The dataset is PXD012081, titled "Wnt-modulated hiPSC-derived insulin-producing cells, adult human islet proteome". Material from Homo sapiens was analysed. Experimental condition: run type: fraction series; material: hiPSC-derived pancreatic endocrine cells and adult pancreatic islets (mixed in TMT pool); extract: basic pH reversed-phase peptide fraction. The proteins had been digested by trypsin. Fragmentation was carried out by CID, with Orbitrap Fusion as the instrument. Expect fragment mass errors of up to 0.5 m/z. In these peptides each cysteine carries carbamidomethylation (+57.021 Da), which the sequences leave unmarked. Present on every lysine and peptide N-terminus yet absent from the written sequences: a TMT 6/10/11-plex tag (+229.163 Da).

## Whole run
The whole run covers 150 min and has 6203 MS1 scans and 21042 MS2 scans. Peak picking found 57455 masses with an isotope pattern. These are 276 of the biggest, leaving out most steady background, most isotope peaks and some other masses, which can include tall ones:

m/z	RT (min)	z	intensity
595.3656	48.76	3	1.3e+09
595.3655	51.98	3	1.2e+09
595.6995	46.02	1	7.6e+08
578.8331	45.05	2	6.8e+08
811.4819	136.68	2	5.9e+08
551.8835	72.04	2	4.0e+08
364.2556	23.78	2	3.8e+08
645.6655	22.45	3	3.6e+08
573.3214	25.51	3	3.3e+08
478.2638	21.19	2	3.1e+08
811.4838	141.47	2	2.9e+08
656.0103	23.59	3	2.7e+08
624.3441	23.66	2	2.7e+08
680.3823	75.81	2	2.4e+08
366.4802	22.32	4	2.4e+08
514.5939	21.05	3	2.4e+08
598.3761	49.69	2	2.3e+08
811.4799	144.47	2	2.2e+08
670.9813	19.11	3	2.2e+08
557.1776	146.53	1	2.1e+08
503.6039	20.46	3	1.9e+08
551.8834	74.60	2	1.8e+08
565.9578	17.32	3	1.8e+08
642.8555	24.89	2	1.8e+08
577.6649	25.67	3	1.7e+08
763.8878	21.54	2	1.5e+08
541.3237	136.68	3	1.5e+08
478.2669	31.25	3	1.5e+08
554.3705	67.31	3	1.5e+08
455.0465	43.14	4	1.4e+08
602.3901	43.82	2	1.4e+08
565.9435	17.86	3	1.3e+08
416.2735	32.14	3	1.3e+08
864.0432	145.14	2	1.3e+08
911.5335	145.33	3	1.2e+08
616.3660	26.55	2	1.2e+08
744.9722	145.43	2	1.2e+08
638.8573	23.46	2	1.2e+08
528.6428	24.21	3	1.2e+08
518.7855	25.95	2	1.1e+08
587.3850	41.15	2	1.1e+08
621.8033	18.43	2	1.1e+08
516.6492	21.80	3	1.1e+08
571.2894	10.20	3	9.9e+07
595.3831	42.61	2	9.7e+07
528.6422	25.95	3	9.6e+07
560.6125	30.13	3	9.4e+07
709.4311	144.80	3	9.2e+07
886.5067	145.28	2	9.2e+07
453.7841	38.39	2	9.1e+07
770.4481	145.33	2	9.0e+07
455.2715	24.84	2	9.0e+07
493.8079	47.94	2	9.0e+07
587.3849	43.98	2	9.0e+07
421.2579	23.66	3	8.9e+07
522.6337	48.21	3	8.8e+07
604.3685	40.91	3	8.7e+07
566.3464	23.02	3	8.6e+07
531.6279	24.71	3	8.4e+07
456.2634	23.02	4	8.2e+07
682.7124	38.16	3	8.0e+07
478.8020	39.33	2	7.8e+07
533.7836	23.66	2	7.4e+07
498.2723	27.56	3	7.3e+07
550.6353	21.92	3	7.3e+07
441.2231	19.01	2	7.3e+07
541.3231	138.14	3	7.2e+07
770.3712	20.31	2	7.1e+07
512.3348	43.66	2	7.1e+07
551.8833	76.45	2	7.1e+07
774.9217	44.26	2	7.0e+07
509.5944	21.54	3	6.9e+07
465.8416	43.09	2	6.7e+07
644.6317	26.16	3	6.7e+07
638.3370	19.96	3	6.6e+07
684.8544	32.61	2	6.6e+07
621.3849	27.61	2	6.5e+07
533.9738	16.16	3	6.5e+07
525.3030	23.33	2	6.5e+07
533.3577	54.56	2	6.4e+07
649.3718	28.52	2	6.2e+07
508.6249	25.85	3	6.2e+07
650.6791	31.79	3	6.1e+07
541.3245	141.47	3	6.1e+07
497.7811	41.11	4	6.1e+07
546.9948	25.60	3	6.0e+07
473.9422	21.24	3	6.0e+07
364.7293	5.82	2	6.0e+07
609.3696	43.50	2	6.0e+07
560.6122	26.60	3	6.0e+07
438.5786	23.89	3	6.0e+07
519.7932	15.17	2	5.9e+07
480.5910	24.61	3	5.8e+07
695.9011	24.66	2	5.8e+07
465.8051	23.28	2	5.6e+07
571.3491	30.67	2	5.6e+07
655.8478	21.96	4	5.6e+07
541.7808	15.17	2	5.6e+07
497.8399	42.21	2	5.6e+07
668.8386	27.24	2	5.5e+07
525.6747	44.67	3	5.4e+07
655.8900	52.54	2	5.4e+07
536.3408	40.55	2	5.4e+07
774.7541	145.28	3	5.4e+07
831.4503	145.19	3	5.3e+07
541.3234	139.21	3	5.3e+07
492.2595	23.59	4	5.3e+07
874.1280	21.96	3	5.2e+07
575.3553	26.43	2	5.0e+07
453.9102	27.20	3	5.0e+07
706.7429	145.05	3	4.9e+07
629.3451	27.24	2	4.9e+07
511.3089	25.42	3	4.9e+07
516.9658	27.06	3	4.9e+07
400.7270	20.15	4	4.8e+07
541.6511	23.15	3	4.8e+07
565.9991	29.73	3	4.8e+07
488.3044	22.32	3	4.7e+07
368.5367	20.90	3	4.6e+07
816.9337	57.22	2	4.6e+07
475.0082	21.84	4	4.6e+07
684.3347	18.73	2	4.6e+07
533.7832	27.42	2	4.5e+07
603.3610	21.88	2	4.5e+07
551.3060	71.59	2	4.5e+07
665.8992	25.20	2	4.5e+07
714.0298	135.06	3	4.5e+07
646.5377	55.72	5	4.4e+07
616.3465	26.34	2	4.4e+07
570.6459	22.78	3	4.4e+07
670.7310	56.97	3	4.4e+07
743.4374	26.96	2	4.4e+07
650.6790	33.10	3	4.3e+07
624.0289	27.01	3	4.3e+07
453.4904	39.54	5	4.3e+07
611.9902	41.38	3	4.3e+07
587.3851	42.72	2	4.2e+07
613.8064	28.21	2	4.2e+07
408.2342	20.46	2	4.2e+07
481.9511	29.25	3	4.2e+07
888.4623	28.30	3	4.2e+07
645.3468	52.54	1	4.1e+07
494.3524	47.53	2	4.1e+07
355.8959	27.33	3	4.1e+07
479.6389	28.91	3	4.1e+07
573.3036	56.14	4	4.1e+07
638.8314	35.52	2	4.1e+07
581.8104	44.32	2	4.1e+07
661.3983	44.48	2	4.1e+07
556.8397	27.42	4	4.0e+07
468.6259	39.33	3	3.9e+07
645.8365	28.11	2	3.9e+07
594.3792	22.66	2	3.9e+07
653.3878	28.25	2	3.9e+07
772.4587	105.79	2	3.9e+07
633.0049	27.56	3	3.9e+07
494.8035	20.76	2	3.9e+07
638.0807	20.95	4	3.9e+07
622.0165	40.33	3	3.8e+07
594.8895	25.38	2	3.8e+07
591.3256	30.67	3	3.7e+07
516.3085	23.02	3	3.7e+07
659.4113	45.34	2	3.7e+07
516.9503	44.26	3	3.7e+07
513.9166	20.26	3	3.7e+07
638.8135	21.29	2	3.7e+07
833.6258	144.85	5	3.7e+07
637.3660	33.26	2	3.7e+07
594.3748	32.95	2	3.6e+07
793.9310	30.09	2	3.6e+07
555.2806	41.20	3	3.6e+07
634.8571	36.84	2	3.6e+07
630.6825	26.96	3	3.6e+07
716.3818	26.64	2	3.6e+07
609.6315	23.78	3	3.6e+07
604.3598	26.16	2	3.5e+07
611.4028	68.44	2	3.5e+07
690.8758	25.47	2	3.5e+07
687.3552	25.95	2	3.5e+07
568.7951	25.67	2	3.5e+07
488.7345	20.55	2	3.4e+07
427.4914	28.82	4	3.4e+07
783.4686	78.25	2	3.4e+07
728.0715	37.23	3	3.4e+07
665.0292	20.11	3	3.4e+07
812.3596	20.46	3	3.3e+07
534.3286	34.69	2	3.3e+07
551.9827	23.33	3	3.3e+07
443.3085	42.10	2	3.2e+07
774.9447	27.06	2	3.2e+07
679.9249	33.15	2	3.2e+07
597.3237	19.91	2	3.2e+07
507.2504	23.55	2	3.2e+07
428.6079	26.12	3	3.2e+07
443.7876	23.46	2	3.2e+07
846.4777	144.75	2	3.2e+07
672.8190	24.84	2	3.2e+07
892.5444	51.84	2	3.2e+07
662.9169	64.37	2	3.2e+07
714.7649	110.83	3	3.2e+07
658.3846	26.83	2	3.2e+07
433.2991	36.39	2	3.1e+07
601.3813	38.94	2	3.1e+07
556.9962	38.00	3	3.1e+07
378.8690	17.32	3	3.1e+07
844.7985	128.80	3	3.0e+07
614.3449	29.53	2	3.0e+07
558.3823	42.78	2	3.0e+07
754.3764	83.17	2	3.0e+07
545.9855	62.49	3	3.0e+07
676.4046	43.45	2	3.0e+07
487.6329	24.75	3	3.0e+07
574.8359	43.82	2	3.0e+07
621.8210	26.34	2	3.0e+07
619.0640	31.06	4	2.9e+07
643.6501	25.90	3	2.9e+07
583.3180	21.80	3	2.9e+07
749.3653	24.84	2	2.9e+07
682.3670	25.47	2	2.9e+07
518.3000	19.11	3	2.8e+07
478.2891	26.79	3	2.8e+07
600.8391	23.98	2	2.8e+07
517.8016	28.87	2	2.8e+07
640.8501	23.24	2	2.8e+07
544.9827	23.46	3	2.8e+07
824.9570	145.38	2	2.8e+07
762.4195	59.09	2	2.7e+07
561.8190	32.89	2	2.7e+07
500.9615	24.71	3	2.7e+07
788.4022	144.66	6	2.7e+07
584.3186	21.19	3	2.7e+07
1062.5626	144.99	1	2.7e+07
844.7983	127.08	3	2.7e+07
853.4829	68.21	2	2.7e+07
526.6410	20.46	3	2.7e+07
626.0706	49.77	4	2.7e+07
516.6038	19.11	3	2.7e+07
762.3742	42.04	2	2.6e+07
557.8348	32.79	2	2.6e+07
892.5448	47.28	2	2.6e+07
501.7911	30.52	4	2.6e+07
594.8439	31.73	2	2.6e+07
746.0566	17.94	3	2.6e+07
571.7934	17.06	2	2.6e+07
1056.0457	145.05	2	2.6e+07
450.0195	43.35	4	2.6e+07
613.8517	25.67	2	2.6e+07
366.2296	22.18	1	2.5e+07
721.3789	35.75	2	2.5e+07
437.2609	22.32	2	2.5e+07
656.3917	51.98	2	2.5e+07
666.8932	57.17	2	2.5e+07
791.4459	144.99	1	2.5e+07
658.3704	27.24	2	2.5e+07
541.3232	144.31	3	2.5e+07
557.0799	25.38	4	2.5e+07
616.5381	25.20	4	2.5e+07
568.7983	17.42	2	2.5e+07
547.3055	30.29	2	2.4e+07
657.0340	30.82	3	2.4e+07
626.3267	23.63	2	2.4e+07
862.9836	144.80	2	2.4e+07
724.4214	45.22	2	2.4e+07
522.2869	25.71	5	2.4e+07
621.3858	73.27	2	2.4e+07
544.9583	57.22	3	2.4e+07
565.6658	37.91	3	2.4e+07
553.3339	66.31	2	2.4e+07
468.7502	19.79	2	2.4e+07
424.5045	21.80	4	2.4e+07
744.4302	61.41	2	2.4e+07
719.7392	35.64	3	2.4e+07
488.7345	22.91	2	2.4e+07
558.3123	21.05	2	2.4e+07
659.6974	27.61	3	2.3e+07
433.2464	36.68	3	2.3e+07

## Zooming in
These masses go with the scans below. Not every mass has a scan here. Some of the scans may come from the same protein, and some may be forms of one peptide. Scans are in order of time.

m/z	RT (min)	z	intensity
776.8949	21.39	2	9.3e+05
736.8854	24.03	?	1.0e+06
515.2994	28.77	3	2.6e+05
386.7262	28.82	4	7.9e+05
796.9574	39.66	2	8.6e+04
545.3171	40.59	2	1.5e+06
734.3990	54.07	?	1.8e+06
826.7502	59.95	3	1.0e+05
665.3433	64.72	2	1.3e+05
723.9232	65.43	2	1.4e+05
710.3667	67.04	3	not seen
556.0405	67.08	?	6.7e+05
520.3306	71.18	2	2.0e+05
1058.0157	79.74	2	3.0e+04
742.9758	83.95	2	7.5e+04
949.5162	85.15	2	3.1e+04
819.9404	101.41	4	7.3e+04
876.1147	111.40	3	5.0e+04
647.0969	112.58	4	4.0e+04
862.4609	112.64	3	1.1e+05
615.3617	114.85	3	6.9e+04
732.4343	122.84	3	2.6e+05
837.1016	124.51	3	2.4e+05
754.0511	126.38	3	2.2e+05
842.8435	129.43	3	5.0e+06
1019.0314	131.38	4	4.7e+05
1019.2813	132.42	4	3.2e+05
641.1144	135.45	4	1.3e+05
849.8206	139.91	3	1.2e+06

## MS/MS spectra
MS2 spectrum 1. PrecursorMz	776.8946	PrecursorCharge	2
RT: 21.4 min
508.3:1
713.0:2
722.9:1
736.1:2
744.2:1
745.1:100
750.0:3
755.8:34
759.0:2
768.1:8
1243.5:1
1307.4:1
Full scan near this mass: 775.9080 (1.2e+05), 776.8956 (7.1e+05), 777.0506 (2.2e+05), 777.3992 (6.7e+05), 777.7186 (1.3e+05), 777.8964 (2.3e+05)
Ions assigned: 768.1 parent-18(2+)
Peptide candidates:
#1 ETASAM[+15.9949]ATLGEAR, 0.60
Protein: Lysine-specific demethylase 5B (KDM5B, Q9UGL1), if the peptide is right

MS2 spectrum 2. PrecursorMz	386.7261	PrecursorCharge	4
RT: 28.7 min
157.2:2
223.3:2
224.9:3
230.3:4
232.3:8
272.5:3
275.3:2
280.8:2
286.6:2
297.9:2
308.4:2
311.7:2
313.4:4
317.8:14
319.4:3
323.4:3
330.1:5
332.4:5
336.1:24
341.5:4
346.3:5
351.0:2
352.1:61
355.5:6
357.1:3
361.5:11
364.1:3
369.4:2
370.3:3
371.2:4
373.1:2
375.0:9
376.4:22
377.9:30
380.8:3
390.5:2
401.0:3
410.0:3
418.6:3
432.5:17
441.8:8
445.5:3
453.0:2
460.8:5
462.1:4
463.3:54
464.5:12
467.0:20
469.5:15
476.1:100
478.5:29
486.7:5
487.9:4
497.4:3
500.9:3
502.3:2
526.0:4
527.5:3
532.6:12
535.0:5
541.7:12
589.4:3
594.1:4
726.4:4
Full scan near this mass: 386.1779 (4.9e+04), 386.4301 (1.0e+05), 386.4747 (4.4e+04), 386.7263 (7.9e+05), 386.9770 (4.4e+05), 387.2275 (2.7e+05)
Ions assigned: 317.8 b(6)(3+), 361.5 b(7)(3+), 376.4 y(1), 432.5 b(5)(2+), 463.3 y(2), 464.5 y(2) M+1, 467.0 b(6)-18(2+), 469.5 y(6)-18(2+), 476.1 b(6)(2+) or b(2), 478.5 y(6)(2+), 532.6 b(7)-18(2+), 541.7 b(7)(2+), 589.4 b(3), 726.4 b(4)
Peptide candidates:
#1 FVIHHSMSK, 0.99
Protein: ATP-dependent DNA helicase Q1 (RECQL, P46063)

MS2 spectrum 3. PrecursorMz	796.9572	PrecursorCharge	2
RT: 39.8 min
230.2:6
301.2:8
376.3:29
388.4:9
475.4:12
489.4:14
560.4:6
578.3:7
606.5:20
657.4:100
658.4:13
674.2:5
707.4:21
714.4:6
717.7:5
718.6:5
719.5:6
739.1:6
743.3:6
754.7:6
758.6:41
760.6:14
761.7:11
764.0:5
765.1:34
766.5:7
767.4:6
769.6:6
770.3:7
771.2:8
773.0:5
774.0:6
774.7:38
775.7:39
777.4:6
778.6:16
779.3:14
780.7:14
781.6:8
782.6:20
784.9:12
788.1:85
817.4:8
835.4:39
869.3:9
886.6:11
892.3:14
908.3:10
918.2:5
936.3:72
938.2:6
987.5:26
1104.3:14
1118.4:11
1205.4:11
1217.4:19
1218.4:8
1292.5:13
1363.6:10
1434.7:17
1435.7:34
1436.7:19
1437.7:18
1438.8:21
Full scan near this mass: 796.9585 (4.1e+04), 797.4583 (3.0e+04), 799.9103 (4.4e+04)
Ions assigned: 301.2 b(1), 376.3 y(1), 388.4 b(2), 475.4 b(3), 489.4 y(2), 560.4 y(3), 578.3 a(4), 606.5 b(4), 657.4 y(4), 658.4 y(4) M+1, 707.4 b(5), 758.6 y(5), 788.1 parent-18(2+), 817.4 b(6)-18, 835.4 b(6), 886.6 y(6), 936.3 b(7), 987.5 y(7), 1292.5 y(10)
Peptide candidates:
#1 ASSMTQTPALK, 0.99
Protein: Phospholipase DDHD1 (DDHD1, Q8NEL9)

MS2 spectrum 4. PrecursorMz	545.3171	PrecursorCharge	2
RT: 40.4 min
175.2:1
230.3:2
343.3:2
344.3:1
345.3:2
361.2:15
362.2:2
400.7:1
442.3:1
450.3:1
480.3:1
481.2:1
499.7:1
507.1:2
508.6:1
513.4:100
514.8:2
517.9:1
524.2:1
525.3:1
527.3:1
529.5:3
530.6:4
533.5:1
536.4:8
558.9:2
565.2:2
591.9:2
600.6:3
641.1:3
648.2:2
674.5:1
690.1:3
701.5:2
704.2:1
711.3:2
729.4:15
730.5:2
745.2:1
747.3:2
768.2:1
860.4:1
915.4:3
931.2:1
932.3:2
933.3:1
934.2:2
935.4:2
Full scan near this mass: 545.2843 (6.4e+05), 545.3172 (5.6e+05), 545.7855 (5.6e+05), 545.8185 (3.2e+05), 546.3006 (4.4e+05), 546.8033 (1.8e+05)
Ions assigned: 361.2 y(2), 362.2 y(2) M+1, 536.4 parent-18(2+), 648.2 y(5), 729.4 b(5), 730.5 b(5) M+1, 747.3 y(6), 915.4 b(6)
Peptide candidates:
#1 LVGTEWR, 0.98
Protein: Protein polybromo-1 (PBRM1, Q86U86)

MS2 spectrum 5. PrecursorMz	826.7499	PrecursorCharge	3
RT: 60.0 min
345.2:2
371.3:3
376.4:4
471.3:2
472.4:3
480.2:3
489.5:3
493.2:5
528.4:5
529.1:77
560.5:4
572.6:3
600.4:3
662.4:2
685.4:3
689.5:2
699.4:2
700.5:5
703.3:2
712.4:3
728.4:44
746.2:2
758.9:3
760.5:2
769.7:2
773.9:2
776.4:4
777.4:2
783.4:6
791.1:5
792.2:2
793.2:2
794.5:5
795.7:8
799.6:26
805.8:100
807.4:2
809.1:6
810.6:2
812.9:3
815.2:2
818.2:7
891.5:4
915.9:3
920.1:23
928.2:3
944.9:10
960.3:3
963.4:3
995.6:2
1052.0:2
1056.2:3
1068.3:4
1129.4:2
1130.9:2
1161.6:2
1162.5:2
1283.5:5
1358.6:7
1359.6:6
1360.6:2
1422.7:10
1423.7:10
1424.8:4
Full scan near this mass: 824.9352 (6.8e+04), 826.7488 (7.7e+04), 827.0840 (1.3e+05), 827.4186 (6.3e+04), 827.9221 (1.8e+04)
Ions assigned: 345.2 b(1), 376.4 y(1), 489.5 y(2), 529.1 b(8)(2+), 685.4 b(11)(2+), 689.5 y(4), 699.4 b(4)-17, 758.9 b(12)(2+), 776.4 y(5), 777.4 y(5) M+1, 995.6 b(16)(2+), 1422.7 y(10), 1423.7 y(10) M+1
Peptide candidates:
#1 DNTRPGAN[+0.9840]SPEM[+15.9949]WSEAIK, 0.70
#2 DN[+0.9840]TRPGANSPEM[+15.9949]WSEAIK, 0.15
Protein: ATP-dependent RNA helicase DDX1 (DDX1, Q92499)

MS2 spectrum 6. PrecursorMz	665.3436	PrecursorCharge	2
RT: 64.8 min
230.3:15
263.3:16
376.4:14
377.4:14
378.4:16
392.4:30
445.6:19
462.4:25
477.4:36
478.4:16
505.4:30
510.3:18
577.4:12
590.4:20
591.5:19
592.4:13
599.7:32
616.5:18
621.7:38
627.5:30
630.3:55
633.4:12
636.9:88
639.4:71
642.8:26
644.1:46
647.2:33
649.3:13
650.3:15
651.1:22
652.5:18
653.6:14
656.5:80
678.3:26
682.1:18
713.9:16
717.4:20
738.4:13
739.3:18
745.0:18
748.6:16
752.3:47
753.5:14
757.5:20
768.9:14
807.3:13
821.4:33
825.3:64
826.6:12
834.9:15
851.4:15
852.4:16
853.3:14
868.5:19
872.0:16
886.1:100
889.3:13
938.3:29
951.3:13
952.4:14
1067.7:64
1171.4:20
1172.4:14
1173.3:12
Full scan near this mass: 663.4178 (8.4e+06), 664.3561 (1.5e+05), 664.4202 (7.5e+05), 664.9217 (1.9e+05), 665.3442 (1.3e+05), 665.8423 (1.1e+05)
Ions assigned: 376.4 y(1), 462.4 b(2), 505.4 y(2), 656.5 parent-18(2+), 738.4 b(4), 739.3 y(4), 807.3 b(5)-18, 825.3 b(5), 868.5 y(5)
Peptide candidates:
#1 MTEM[+15.9949]SEK, 0.90
#2 M[+15.9949]TEMSEK, 0.10
Protein: SH3 and cysteine-rich domain-containing protein 2 (STAC2, Q6ZMT1)

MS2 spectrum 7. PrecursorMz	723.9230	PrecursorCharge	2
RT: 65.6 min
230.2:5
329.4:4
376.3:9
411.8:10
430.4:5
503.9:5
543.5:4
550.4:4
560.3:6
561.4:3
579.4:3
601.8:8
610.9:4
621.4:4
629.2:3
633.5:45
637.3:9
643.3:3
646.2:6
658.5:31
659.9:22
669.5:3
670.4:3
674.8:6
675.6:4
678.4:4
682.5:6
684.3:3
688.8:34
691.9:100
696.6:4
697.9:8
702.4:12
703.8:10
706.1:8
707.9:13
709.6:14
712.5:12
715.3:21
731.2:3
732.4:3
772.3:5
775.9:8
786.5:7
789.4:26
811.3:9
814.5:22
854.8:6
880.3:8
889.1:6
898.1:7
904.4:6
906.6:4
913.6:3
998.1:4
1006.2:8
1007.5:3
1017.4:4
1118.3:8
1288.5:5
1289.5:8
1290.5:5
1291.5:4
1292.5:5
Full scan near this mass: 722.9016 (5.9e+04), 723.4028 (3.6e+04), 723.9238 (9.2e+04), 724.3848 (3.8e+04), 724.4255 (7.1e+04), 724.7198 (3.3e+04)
Ions assigned: 430.4 b(2), 543.5 b(3), 658.5 b(4), 702.4 y(6), 789.4 y(7), 904.4 y(8)
Peptide candidates:
#1 AELDSTVLLTR, 0.95
Protein: Interleukin-11 (IL11, P20809)

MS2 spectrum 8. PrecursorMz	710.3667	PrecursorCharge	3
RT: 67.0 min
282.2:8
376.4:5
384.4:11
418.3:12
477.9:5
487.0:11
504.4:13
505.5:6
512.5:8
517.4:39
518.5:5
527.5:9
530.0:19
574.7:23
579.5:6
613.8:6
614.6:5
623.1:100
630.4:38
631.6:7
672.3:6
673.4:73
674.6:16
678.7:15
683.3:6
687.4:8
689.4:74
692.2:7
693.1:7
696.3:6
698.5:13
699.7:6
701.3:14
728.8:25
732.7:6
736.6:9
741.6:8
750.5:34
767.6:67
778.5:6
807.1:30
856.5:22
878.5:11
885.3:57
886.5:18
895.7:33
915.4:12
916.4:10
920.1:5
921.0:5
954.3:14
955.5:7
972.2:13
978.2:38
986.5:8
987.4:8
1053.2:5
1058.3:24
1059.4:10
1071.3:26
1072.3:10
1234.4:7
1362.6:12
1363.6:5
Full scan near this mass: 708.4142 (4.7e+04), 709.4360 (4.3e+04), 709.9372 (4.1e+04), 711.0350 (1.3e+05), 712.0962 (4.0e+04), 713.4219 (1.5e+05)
Ions assigned: 384.4 y(6)(2+), 418.3 y(3), 517.4 y(4), 518.5 y(4) M+1, 527.5 b(8)-18(2+), 530.0 y(8)(2+), 579.5 y(9)(2+), 613.8 y(10)-18(2+), 623.1 y(10)(2+), 630.4 y(5), 631.6 y(5) M+1, 673.4 b(4), 728.8 y(12)(2+), 741.6 b(11)-18(2+), 750.5 b(11)(2+), 767.6 y(6), 778.5 y(13)(2+), 807.1 b(12)(2+), 856.5 b(13)(2+), 878.5 y(7)-17, 885.3 b(6), 895.7 y(7), 978.2 b(15)(2+), 1362.6 b(10), 1363.6 b(10) M+1
Peptide candidates:
#1 QSEVPDSVYQHLVQDR, 0.99
Protein: Arginine-glutamic acid dipeptide repeats protein (RERE, Q9P2R6)

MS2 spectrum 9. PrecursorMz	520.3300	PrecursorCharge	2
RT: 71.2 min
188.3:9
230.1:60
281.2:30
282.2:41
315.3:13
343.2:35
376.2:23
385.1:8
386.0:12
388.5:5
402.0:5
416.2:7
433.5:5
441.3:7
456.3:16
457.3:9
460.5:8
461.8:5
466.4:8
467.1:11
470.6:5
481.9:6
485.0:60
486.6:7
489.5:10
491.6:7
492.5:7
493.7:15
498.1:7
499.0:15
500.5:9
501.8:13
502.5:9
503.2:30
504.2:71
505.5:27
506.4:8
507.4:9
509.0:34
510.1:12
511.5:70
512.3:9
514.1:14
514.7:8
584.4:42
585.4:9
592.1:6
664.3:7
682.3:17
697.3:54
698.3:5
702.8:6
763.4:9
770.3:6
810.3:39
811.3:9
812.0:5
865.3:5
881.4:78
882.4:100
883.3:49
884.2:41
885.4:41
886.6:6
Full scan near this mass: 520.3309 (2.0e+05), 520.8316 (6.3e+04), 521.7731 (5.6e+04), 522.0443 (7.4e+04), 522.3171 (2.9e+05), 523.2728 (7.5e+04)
Ions assigned: no ion series assigned
Peptide candidates: unassigned

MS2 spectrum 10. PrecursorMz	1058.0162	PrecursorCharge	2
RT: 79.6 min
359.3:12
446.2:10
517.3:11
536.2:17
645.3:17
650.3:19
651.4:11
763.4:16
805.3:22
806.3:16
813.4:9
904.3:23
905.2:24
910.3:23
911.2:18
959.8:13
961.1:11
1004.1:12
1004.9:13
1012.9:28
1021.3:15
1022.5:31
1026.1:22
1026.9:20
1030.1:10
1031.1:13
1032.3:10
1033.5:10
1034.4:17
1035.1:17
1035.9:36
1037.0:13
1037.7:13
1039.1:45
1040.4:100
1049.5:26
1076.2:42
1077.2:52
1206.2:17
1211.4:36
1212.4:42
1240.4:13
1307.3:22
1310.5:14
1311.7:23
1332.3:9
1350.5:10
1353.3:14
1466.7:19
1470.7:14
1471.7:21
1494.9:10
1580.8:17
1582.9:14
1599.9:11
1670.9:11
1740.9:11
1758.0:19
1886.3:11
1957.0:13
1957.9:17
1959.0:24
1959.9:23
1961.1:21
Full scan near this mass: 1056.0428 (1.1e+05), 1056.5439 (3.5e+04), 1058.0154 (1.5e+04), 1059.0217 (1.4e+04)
Ions assigned: 359.3 b(1) or y(1)-17, 446.2 b(2), 517.3 b(3), 536.2 y(2), 645.3 b(4), 650.3 y(3), 763.4 y(4), 805.3 b(5), 904.3 b(6), 910.3 y(5), 961.1 b(7), 1021.3 y(6)-18, 1039.1 y(6), 1076.2 b(8), 1211.4 y(8), 1310.5 y(9), 1470.7 y(10)
Peptide candidates:
#1 ESAQCVGDEFLNCK, 0.99
Protein: Sorting nexin-8 (SNX8, Q9Y5X2)

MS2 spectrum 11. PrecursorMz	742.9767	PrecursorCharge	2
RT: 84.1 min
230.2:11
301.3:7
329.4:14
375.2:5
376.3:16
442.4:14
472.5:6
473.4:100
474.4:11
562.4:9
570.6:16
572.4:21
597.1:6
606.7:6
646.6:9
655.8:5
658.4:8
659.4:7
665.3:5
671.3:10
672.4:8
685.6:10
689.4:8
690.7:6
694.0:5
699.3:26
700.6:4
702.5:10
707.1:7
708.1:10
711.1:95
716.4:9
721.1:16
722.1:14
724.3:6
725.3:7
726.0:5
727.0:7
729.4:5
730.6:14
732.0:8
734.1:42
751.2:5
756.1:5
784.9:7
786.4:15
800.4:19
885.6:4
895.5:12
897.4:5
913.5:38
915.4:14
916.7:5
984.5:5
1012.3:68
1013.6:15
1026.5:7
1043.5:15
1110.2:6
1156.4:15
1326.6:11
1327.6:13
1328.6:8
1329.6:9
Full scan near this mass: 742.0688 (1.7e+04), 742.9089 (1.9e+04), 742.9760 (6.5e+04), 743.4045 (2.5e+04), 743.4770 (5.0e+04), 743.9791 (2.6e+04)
Ions assigned: 301.3 a(1), 329.4 b(1), 376.3 y(1), 442.4 b(2), 473.4 y(2), 474.4 y(2) M+1, 572.4 y(3), 671.3 a(4), 685.6 y(4), 699.3 b(4), 734.1 parent-18(2+), 786.4 y(5), 800.4 b(5), 885.6 a(6), 895.5 b(6)-18, 897.4 y(6)-18, 913.5 b(6), 915.4 y(6), 984.5 a(7), 1012.3 b(7), 1026.5 y(7)-17, 1043.5 y(7), 1156.4 y(8)
Peptide candidates:
#1 VIQETIVPK, 0.99
Protein: Splicing factor 3A subunit 1 (SF3A1, Q15459)

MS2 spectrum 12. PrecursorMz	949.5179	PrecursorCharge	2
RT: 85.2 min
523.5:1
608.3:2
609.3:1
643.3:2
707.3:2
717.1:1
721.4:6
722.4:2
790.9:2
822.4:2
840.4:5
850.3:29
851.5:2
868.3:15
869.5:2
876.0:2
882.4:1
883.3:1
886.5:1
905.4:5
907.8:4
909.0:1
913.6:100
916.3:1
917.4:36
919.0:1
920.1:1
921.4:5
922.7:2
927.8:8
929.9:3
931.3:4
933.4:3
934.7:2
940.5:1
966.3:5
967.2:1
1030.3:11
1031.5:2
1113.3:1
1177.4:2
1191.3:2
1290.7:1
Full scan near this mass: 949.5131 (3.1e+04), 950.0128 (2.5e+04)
Ions assigned: 707.3 y(4), 721.4 b(4), 722.4 b(4) M+1, 840.4 a(5), 850.3 b(5)-18, 868.3 b(5), 869.5 b(5) M+1, 933.4 y(6), 1030.3 y(7), 1031.5 y(7) M+1, 1177.4 y(8), 1191.3 b(8)
Peptide candidates:
#1 NTYIFPPEPSM[+15.9949]K, 0.90
Protein: Methylmalonyl-CoA mutase, mitochondrial (MMUT, P22033)

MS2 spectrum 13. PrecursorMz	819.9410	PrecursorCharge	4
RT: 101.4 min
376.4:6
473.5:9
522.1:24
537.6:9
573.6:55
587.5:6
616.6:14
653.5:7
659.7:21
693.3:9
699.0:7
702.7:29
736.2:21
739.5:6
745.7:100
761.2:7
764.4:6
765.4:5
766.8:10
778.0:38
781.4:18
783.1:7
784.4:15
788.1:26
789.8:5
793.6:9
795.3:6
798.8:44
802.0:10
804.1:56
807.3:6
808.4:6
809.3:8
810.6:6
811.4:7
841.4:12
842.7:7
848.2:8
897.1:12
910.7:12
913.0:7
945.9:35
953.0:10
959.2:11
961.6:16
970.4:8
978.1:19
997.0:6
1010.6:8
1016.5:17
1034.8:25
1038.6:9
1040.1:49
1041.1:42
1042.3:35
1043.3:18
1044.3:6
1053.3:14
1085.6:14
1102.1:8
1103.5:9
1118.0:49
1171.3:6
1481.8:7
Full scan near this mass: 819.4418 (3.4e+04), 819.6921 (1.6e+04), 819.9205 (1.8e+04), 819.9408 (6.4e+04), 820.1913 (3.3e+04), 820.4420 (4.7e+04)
Ions assigned: 522.1 y(9)(2+), 537.6 b(5)(2+), 659.7 b(11)(3+), 702.7 b(12)(3+), 745.7 b(13)(3+), 778.0 b(14)(3+), 802.0 b(8)(2+), 848.2 y(7), 897.1 y(19)(3+), 959.2 b(19)(3+), 978.1 y(21)(3+), 997.0 b(20)(3+), 1034.8 b(21)(3+), 1053.3 b(12)(2+), 1102.1 y(17)(2+), 1118.0 b(13)(2+)
Peptide candidates:
#1 DIEKETAKDEEEEPPSMTQLLR as its M+1 isotope, 0.99
Protein: Disintegrin and metalloproteinase domain-containing protein 9 (ADAM9, Q13443)

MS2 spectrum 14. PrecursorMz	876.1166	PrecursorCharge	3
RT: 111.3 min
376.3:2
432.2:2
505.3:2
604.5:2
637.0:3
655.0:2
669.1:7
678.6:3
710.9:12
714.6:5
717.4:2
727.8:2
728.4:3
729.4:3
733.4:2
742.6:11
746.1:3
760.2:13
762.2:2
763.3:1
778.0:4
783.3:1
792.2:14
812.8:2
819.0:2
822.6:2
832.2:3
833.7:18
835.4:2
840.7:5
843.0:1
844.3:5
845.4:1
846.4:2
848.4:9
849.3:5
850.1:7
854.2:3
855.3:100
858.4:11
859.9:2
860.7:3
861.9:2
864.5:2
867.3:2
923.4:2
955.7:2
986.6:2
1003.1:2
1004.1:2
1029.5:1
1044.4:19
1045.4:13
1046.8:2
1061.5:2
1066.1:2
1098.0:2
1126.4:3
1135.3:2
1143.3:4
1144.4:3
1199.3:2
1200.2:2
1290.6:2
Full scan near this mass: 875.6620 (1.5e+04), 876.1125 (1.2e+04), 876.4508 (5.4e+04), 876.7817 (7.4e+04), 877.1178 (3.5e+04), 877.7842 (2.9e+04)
Ions assigned: 742.6 b(10)(2+), 792.2 b(11)(2+), 1044.4 y(7), 1045.4 y(7) M+1, 1061.5 b(16)(2+), 1098.0 y(16)(2+), 1199.3 b(8), 1200.2 b(8) M+1, 1290.6 y(9)
Peptide candidates:
#1 SDYFNM[+15.9949]PVHM[+15.9949]VPTELVEK, 0.99
Protein: Lysine-specific demethylase 5B (KDM5B, Q9UGL1) (or a close relative)

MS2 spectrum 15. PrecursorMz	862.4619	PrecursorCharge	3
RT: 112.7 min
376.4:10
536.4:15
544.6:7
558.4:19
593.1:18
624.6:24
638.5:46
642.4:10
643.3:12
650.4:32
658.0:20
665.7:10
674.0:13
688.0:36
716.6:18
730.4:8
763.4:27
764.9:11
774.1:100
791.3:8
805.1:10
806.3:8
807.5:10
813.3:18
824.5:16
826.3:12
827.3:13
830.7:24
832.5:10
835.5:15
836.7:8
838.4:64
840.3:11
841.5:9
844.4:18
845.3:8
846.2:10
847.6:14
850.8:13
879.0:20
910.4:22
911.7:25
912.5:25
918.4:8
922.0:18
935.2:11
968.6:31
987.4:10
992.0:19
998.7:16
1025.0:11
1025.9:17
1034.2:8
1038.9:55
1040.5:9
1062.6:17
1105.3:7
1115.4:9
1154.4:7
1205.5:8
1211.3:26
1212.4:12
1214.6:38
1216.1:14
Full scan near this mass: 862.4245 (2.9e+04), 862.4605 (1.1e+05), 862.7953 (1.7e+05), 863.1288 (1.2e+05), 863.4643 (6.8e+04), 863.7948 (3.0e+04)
Compared with scan 10, the neutral mass is about 470.35 Da heavier. Recurring here: that scan's y(2), y(3), y(4), y(5) and y(8). Shifted by that mass: that scan's b(3) to 987.4 (b(5) here), b(4) to 1115.4 (b(6) here).
Ions assigned: 376.4 y(1), 536.4 y(2), 558.4 b(6)(2+), 638.5 b(7)(2+), 650.4 y(3), 688.0 b(8)(2+), 716.6 b(9)(2+), 763.4 y(4), 774.1 b(10)(2+), 835.5 y(12)(2+), 838.4 b(11)(2+), 879.0 y(13)(2+), 910.4 y(5), 968.6 b(13)(2+), 987.4 b(5), 1105.3 b(15)(2+), 1115.4 b(6), 1154.4 y(7), 1211.3 y(8), 1212.4 y(8) M+1
Peptide candidates:
#1 LKESAQCVGDEFLNCK, 0.99
Protein: Sorting nexin-8 (SNX8, Q9Y5X2)

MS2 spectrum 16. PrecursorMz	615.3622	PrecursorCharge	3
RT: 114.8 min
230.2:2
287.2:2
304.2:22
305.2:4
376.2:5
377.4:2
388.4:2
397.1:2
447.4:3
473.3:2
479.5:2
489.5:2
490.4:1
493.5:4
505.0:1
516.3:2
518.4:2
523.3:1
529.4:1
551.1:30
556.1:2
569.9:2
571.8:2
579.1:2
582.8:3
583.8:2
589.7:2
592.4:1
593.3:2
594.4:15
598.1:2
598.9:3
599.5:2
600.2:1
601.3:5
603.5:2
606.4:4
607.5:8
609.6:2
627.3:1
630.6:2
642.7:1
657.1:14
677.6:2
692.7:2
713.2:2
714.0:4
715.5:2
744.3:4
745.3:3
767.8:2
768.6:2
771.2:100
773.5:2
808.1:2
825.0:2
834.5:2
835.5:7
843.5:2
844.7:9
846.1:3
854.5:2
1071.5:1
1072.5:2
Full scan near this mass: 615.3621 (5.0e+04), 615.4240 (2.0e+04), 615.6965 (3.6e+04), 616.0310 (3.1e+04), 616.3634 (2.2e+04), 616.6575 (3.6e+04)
Ions assigned: 304.2 y(2), 388.4 b(3)(2+), 493.5 b(5)(2+), 551.1 b(6)(2+), 607.5 b(7)(2+), 609.6 parent-18(3+), 657.1 b(8)(2+), 744.3 y(6), 771.2 b(10)(2+), 835.5 b(11)(2+), 844.7 a(4)
Peptide candidates:
#1 GKMPIDLVIDER, 0.95
Protein: Homeobox protein Meis2 (MEIS2, O14770)

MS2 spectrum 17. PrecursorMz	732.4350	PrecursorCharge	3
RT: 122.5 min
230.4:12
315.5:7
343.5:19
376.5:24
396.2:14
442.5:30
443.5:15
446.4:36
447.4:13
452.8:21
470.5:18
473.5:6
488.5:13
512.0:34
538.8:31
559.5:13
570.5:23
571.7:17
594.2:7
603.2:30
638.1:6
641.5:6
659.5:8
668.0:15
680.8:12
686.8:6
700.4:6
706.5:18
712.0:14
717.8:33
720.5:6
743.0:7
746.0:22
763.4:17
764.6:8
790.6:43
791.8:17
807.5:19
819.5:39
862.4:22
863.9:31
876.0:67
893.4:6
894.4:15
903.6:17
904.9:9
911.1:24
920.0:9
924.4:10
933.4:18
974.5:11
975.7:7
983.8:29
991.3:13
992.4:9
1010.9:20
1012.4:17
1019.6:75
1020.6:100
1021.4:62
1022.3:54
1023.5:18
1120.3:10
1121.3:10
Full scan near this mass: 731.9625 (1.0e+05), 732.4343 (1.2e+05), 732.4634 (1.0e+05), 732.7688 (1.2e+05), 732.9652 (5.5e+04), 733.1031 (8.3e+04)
Ions assigned: 376.5 y(1), 446.4 b(2), 447.4 b(2) M+1, 538.8 y(6)(2+), 559.5 b(3), 603.2 y(7)(2+), 638.1 b(10)-18(2+), 706.5 b(4), 763.4 b(5), 790.6 y(3), 862.4 b(6), 903.6 y(4), 933.4 y(13)(2+), 974.5 y(5)
Peptide candidates:
#1 TDIFGVEETAIGKK, 0.99
Protein: Splicing factor 3A subunit 1 (SF3A1, Q15459)

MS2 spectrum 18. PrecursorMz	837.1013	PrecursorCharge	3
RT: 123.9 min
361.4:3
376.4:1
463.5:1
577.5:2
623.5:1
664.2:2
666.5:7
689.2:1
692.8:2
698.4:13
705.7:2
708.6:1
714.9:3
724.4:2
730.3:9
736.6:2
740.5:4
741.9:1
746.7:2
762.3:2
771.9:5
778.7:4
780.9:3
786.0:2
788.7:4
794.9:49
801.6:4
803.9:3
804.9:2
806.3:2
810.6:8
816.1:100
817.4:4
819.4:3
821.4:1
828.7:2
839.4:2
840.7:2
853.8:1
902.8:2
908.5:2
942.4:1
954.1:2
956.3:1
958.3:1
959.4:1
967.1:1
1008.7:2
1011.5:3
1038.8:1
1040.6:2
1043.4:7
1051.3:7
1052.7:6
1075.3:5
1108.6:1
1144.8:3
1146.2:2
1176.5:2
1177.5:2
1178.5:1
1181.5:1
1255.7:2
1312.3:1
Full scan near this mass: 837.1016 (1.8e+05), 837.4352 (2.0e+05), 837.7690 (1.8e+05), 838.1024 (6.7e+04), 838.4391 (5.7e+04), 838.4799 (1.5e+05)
Ions assigned: 361.4 y(3), 730.3 y(10)(2+), 740.5 b(4), 908.5 a(6), 1075.3 b(14)(2+)
Peptide candidates:
#1 SIFYVPDM[+15.9949]KPSM[+15.9949]FDVSR, 0.90
Protein: Heat shock protein 75 kDa, mitochondrial (TRAP1, Q12931)

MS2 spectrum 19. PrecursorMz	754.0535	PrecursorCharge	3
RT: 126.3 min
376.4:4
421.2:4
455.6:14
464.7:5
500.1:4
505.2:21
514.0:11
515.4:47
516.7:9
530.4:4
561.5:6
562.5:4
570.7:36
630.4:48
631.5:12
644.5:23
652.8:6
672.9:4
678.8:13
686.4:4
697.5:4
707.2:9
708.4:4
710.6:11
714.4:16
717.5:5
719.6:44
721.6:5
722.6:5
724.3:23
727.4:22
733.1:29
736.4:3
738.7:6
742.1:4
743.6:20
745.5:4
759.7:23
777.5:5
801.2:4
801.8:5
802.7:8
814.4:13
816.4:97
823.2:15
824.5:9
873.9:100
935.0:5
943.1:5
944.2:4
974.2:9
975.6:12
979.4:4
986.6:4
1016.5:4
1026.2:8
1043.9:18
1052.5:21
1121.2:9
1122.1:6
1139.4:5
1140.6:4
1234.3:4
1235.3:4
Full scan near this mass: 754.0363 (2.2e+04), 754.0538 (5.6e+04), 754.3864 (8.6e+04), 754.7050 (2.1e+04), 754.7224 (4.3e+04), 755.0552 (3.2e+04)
Ions assigned: 514.0 b(7)(2+), 515.4 y(4), 530.4 b(2), 570.7 b(8)(2+), 630.4 y(5), 631.5 y(5) M+1, 708.4 b(4)-18, 724.3 b(10)(2+), 743.6 y(6), 759.7 b(11)(2+), 814.4 y(7), 816.4 b(12)(2+), 873.9 b(13)(2+), 1043.9 b(16)(2+)
Peptide candidates:
#1 HYPVNSVIFCALDPQDR, 0.99
Protein: Tensin-3 (TNS3, Q68CZ2)

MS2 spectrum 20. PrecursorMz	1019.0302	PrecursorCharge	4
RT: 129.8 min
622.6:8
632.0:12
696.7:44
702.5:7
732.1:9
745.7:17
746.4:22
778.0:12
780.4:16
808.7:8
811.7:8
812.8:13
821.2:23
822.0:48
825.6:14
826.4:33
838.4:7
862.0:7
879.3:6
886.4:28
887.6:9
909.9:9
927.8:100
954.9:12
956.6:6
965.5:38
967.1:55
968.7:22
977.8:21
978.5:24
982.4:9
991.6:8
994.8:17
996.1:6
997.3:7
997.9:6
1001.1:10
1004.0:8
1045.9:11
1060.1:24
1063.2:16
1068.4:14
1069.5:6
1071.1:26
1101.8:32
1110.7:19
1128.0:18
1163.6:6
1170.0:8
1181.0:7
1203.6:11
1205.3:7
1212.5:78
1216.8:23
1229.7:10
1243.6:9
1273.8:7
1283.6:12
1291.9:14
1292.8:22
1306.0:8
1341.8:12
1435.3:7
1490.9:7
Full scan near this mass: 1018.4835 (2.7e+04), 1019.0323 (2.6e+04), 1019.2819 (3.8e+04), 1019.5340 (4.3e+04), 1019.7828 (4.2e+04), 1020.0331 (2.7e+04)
Ions assigned: 622.6 y(8)(2+), 632.0 b(9)(2+), 696.7 b(10)(2+), 702.5 y(5), 778.0 y(11)(2+), 808.7 y(19)(3+), 826.4 b(12)(2+), 838.4 b(5), 862.0 y(20)(3+), 879.3 y(13)(2+), 886.4 y(7), 909.9 b(14)(2+), 927.8 y(14)(2+), 967.1 b(15)(2+), 978.5 y(15)(2+), 1060.1 b(16)(2+), 1068.4 b(7), 1069.5 b(7) M+1, 1071.1 y(16)(2+), 1110.7 b(17)(2+), 1163.6 y(18)(2+), 1212.5 y(19)(2+), 1216.8 b(19)(2+), 1243.6 y(8), 1341.8 y(21)(2+), 1490.9 b(11)
Peptide candidates:
#1 AFQYVETHGEVCPANWTPDSPTIKPSPAASK, 0.99
Protein: Thioredoxin-dependent peroxide reductase, mitochondrial (PRDX3, P30048)

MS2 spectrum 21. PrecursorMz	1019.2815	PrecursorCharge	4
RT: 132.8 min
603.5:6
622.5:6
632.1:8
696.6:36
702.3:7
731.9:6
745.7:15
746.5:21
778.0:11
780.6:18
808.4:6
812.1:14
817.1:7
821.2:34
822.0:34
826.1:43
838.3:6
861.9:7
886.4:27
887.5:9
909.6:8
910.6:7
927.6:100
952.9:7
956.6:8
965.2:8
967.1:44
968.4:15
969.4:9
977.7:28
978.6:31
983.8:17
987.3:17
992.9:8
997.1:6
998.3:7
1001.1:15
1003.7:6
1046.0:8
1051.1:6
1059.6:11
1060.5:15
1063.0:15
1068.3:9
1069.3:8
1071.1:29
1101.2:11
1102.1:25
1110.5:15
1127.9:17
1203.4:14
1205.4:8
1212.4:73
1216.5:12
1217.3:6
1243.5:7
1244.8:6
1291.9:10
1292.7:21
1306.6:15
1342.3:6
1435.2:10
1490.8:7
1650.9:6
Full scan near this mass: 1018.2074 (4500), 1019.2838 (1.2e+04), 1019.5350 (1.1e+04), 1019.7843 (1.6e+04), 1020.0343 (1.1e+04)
Ions assigned: 603.5 b(8)(2+), 622.5 y(8)(2+), 632.1 b(9)(2+), 696.6 b(10)(2+), 702.3 y(5), 778.0 y(11)(2+), 826.1 b(12)(2+), 861.9 y(20)(3+), 886.4 y(7), 887.5 y(7) M+1, 927.6 y(14)(2+), 967.1 b(15)(2+), 1051.1 b(16)-18(2+), 1071.1 y(16)(2+), 1110.5 b(17)(2+), 1127.9 y(17)(2+), 1203.4 y(19)-18(2+) or y(29)-18(3+), 1212.4 y(19)(2+), 1216.5 b(19)(2+), 1292.7 y(20)(2+), 1435.2 y(23)(2+), 1490.8 b(11), 1650.9 b(12)
Peptide candidates:
#1 AFQYVETHGEVCPANWTPDSPTIKPSPAASK as its M+1 isotope, 0.65
#2 AFQYVETHGEVCPAN[+0.9840]WTPDSPTIKPSPAASK, 0.20
Protein: Thioredoxin-dependent peroxide reductase, mitochondrial (PRDX3, P30048)

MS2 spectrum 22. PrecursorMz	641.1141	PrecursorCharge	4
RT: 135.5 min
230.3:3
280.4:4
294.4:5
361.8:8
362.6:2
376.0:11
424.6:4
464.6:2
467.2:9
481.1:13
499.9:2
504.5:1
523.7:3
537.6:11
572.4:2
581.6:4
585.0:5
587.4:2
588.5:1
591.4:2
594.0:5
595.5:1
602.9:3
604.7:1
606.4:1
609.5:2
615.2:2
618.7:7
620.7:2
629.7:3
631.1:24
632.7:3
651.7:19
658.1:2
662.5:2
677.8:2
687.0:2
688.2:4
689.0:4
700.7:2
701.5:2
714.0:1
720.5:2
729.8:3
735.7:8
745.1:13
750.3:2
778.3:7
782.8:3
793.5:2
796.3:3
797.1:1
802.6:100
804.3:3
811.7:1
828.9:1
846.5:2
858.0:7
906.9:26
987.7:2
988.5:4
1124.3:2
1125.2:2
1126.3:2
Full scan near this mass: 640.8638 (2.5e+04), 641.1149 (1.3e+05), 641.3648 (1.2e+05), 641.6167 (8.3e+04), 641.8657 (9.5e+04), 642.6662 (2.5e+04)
Ions assigned: no ion series assigned
Peptide candidates: no peptide assigned

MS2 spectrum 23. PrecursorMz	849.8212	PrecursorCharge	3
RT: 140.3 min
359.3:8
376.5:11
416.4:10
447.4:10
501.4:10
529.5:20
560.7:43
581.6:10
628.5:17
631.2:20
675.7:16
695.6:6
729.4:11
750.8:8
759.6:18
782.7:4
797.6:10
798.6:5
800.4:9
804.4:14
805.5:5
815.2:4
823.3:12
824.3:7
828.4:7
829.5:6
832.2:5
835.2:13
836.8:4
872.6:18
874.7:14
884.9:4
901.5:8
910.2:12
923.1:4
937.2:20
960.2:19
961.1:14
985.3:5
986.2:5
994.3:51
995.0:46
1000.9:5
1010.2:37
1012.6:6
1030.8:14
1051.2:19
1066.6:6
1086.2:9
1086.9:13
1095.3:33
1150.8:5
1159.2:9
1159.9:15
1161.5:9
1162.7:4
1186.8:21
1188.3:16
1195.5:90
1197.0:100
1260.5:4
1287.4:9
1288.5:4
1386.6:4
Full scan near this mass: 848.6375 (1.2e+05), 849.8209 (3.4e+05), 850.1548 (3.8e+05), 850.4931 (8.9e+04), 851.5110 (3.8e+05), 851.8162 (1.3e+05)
Ions assigned: 376.5 y(1), 416.4 b(2), 447.4 y(2), 501.4 a(3), 529.5 b(3), 560.7 y(3), 581.6 y(6)(2+), 628.5 b(4), 631.2 y(7)(2+), 675.7 y(4), 695.6 y(8)(2+), 729.4 b(5), 759.6 y(9)(2+), 782.7 b(6)-18, 800.4 b(6), 804.4 y(5), 805.5 y(5) M+1, 815.2 y(10)-18(2+), 872.6 b(12)(2+), 874.7 y(11)(2+), 910.2 y(12)(2+), 937.2 b(13)(2+), 994.3 b(14)(2+), 1010.2 y(14)(2+), 1030.8 b(8), 1051.2 b(15)(2+), 1086.9 b(16)(2+), 1095.3 y(16)(2+)
Peptide candidates:
#1 EGIVTATEQEVKEDIAK, 0.99
Protein: Heat shock protein 75 kDa, mitochondrial (TRAP1, Q12931)

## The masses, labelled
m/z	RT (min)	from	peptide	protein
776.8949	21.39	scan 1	ETASAM[+15.9949]ATLGEAR (uncertain)	KDM5B, if the peptide is right
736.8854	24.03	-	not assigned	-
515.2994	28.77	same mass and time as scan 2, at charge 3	FVIHHSMSK	RECQL
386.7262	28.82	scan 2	FVIHHSMSK	RECQL
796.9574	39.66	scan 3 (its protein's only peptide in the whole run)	ASSMTQTPALK	DDHD1 (rests on one peptide)
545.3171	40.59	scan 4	LVGTEWR	PBRM1
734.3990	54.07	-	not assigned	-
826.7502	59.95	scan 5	DNTRPGAN[+0.9840]SPEM[+15.9949]WSEAIK (site uncertain)	DDX1
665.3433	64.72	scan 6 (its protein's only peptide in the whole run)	MTEM[+15.9949]SEK (site uncertain)	STAC2 (rests on one peptide)
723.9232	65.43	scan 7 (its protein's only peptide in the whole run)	AELDSTVLLTR	IL11 (rests on one peptide)
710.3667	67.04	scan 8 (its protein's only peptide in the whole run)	QSEVPDSVYQHLVQDR	RERE (rests on one peptide)
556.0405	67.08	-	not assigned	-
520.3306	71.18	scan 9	not assigned	-
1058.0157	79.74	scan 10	ESAQCVGDEFLNCK	SNX8
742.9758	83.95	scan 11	VIQETIVPK	SF3A1
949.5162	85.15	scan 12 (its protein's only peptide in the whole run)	NTYIFPPEPSM[+15.9949]K	MMUT (rests on one peptide)
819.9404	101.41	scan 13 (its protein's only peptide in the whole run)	DIEKETAKDEEEEPPSMTQLLR as its M+1 isotope	ADAM9 (rests on one peptide)
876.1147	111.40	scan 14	SDYFNM[+15.9949]PVHM[+15.9949]VPTELVEK	KDM5B (or a close relative)
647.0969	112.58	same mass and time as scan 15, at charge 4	LKESAQCVGDEFLNCK	SNX8
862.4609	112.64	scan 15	LKESAQCVGDEFLNCK	SNX8
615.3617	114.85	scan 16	GKMPIDLVIDER	MEIS2
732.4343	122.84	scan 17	TDIFGVEETAIGKK	SF3A1
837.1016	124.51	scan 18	SIFYVPDM[+15.9949]KPSM[+15.9949]FDVSR	TRAP1
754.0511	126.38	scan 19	HYPVNSVIFCALDPQDR	TNS3
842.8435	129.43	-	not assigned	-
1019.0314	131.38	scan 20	AFQYVETHGEVCPANWTPDSPTIKPSPAASK	PRDX3
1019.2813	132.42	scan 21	AFQYVETHGEVCPANWTPDSPTIKPSPAASK as its M+1 isotope (uncertain)	PRDX3
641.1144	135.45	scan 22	not assigned	-
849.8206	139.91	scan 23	EGIVTATEQEVKEDIAK	TRAP1

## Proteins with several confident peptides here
- Scans 10 and 15: 2 peptides of Sorting nexin-8 (SNX8, Q9Y5X2). These scans cover residues 186-201 of its 465 residues.
- Scans 11 and 17: 2 peptides of Splicing factor 3A subunit 1 (SF3A1, Q15459). These scans cover residues 136-144 and 474-487 of its 793 residues.
- Scans 18 and 23: 2 peptides of Heat shock protein 75 kDa, mitochondrial (TRAP1, Q12931). These scans cover residues 341-357 and 450-466 of its 704 residues.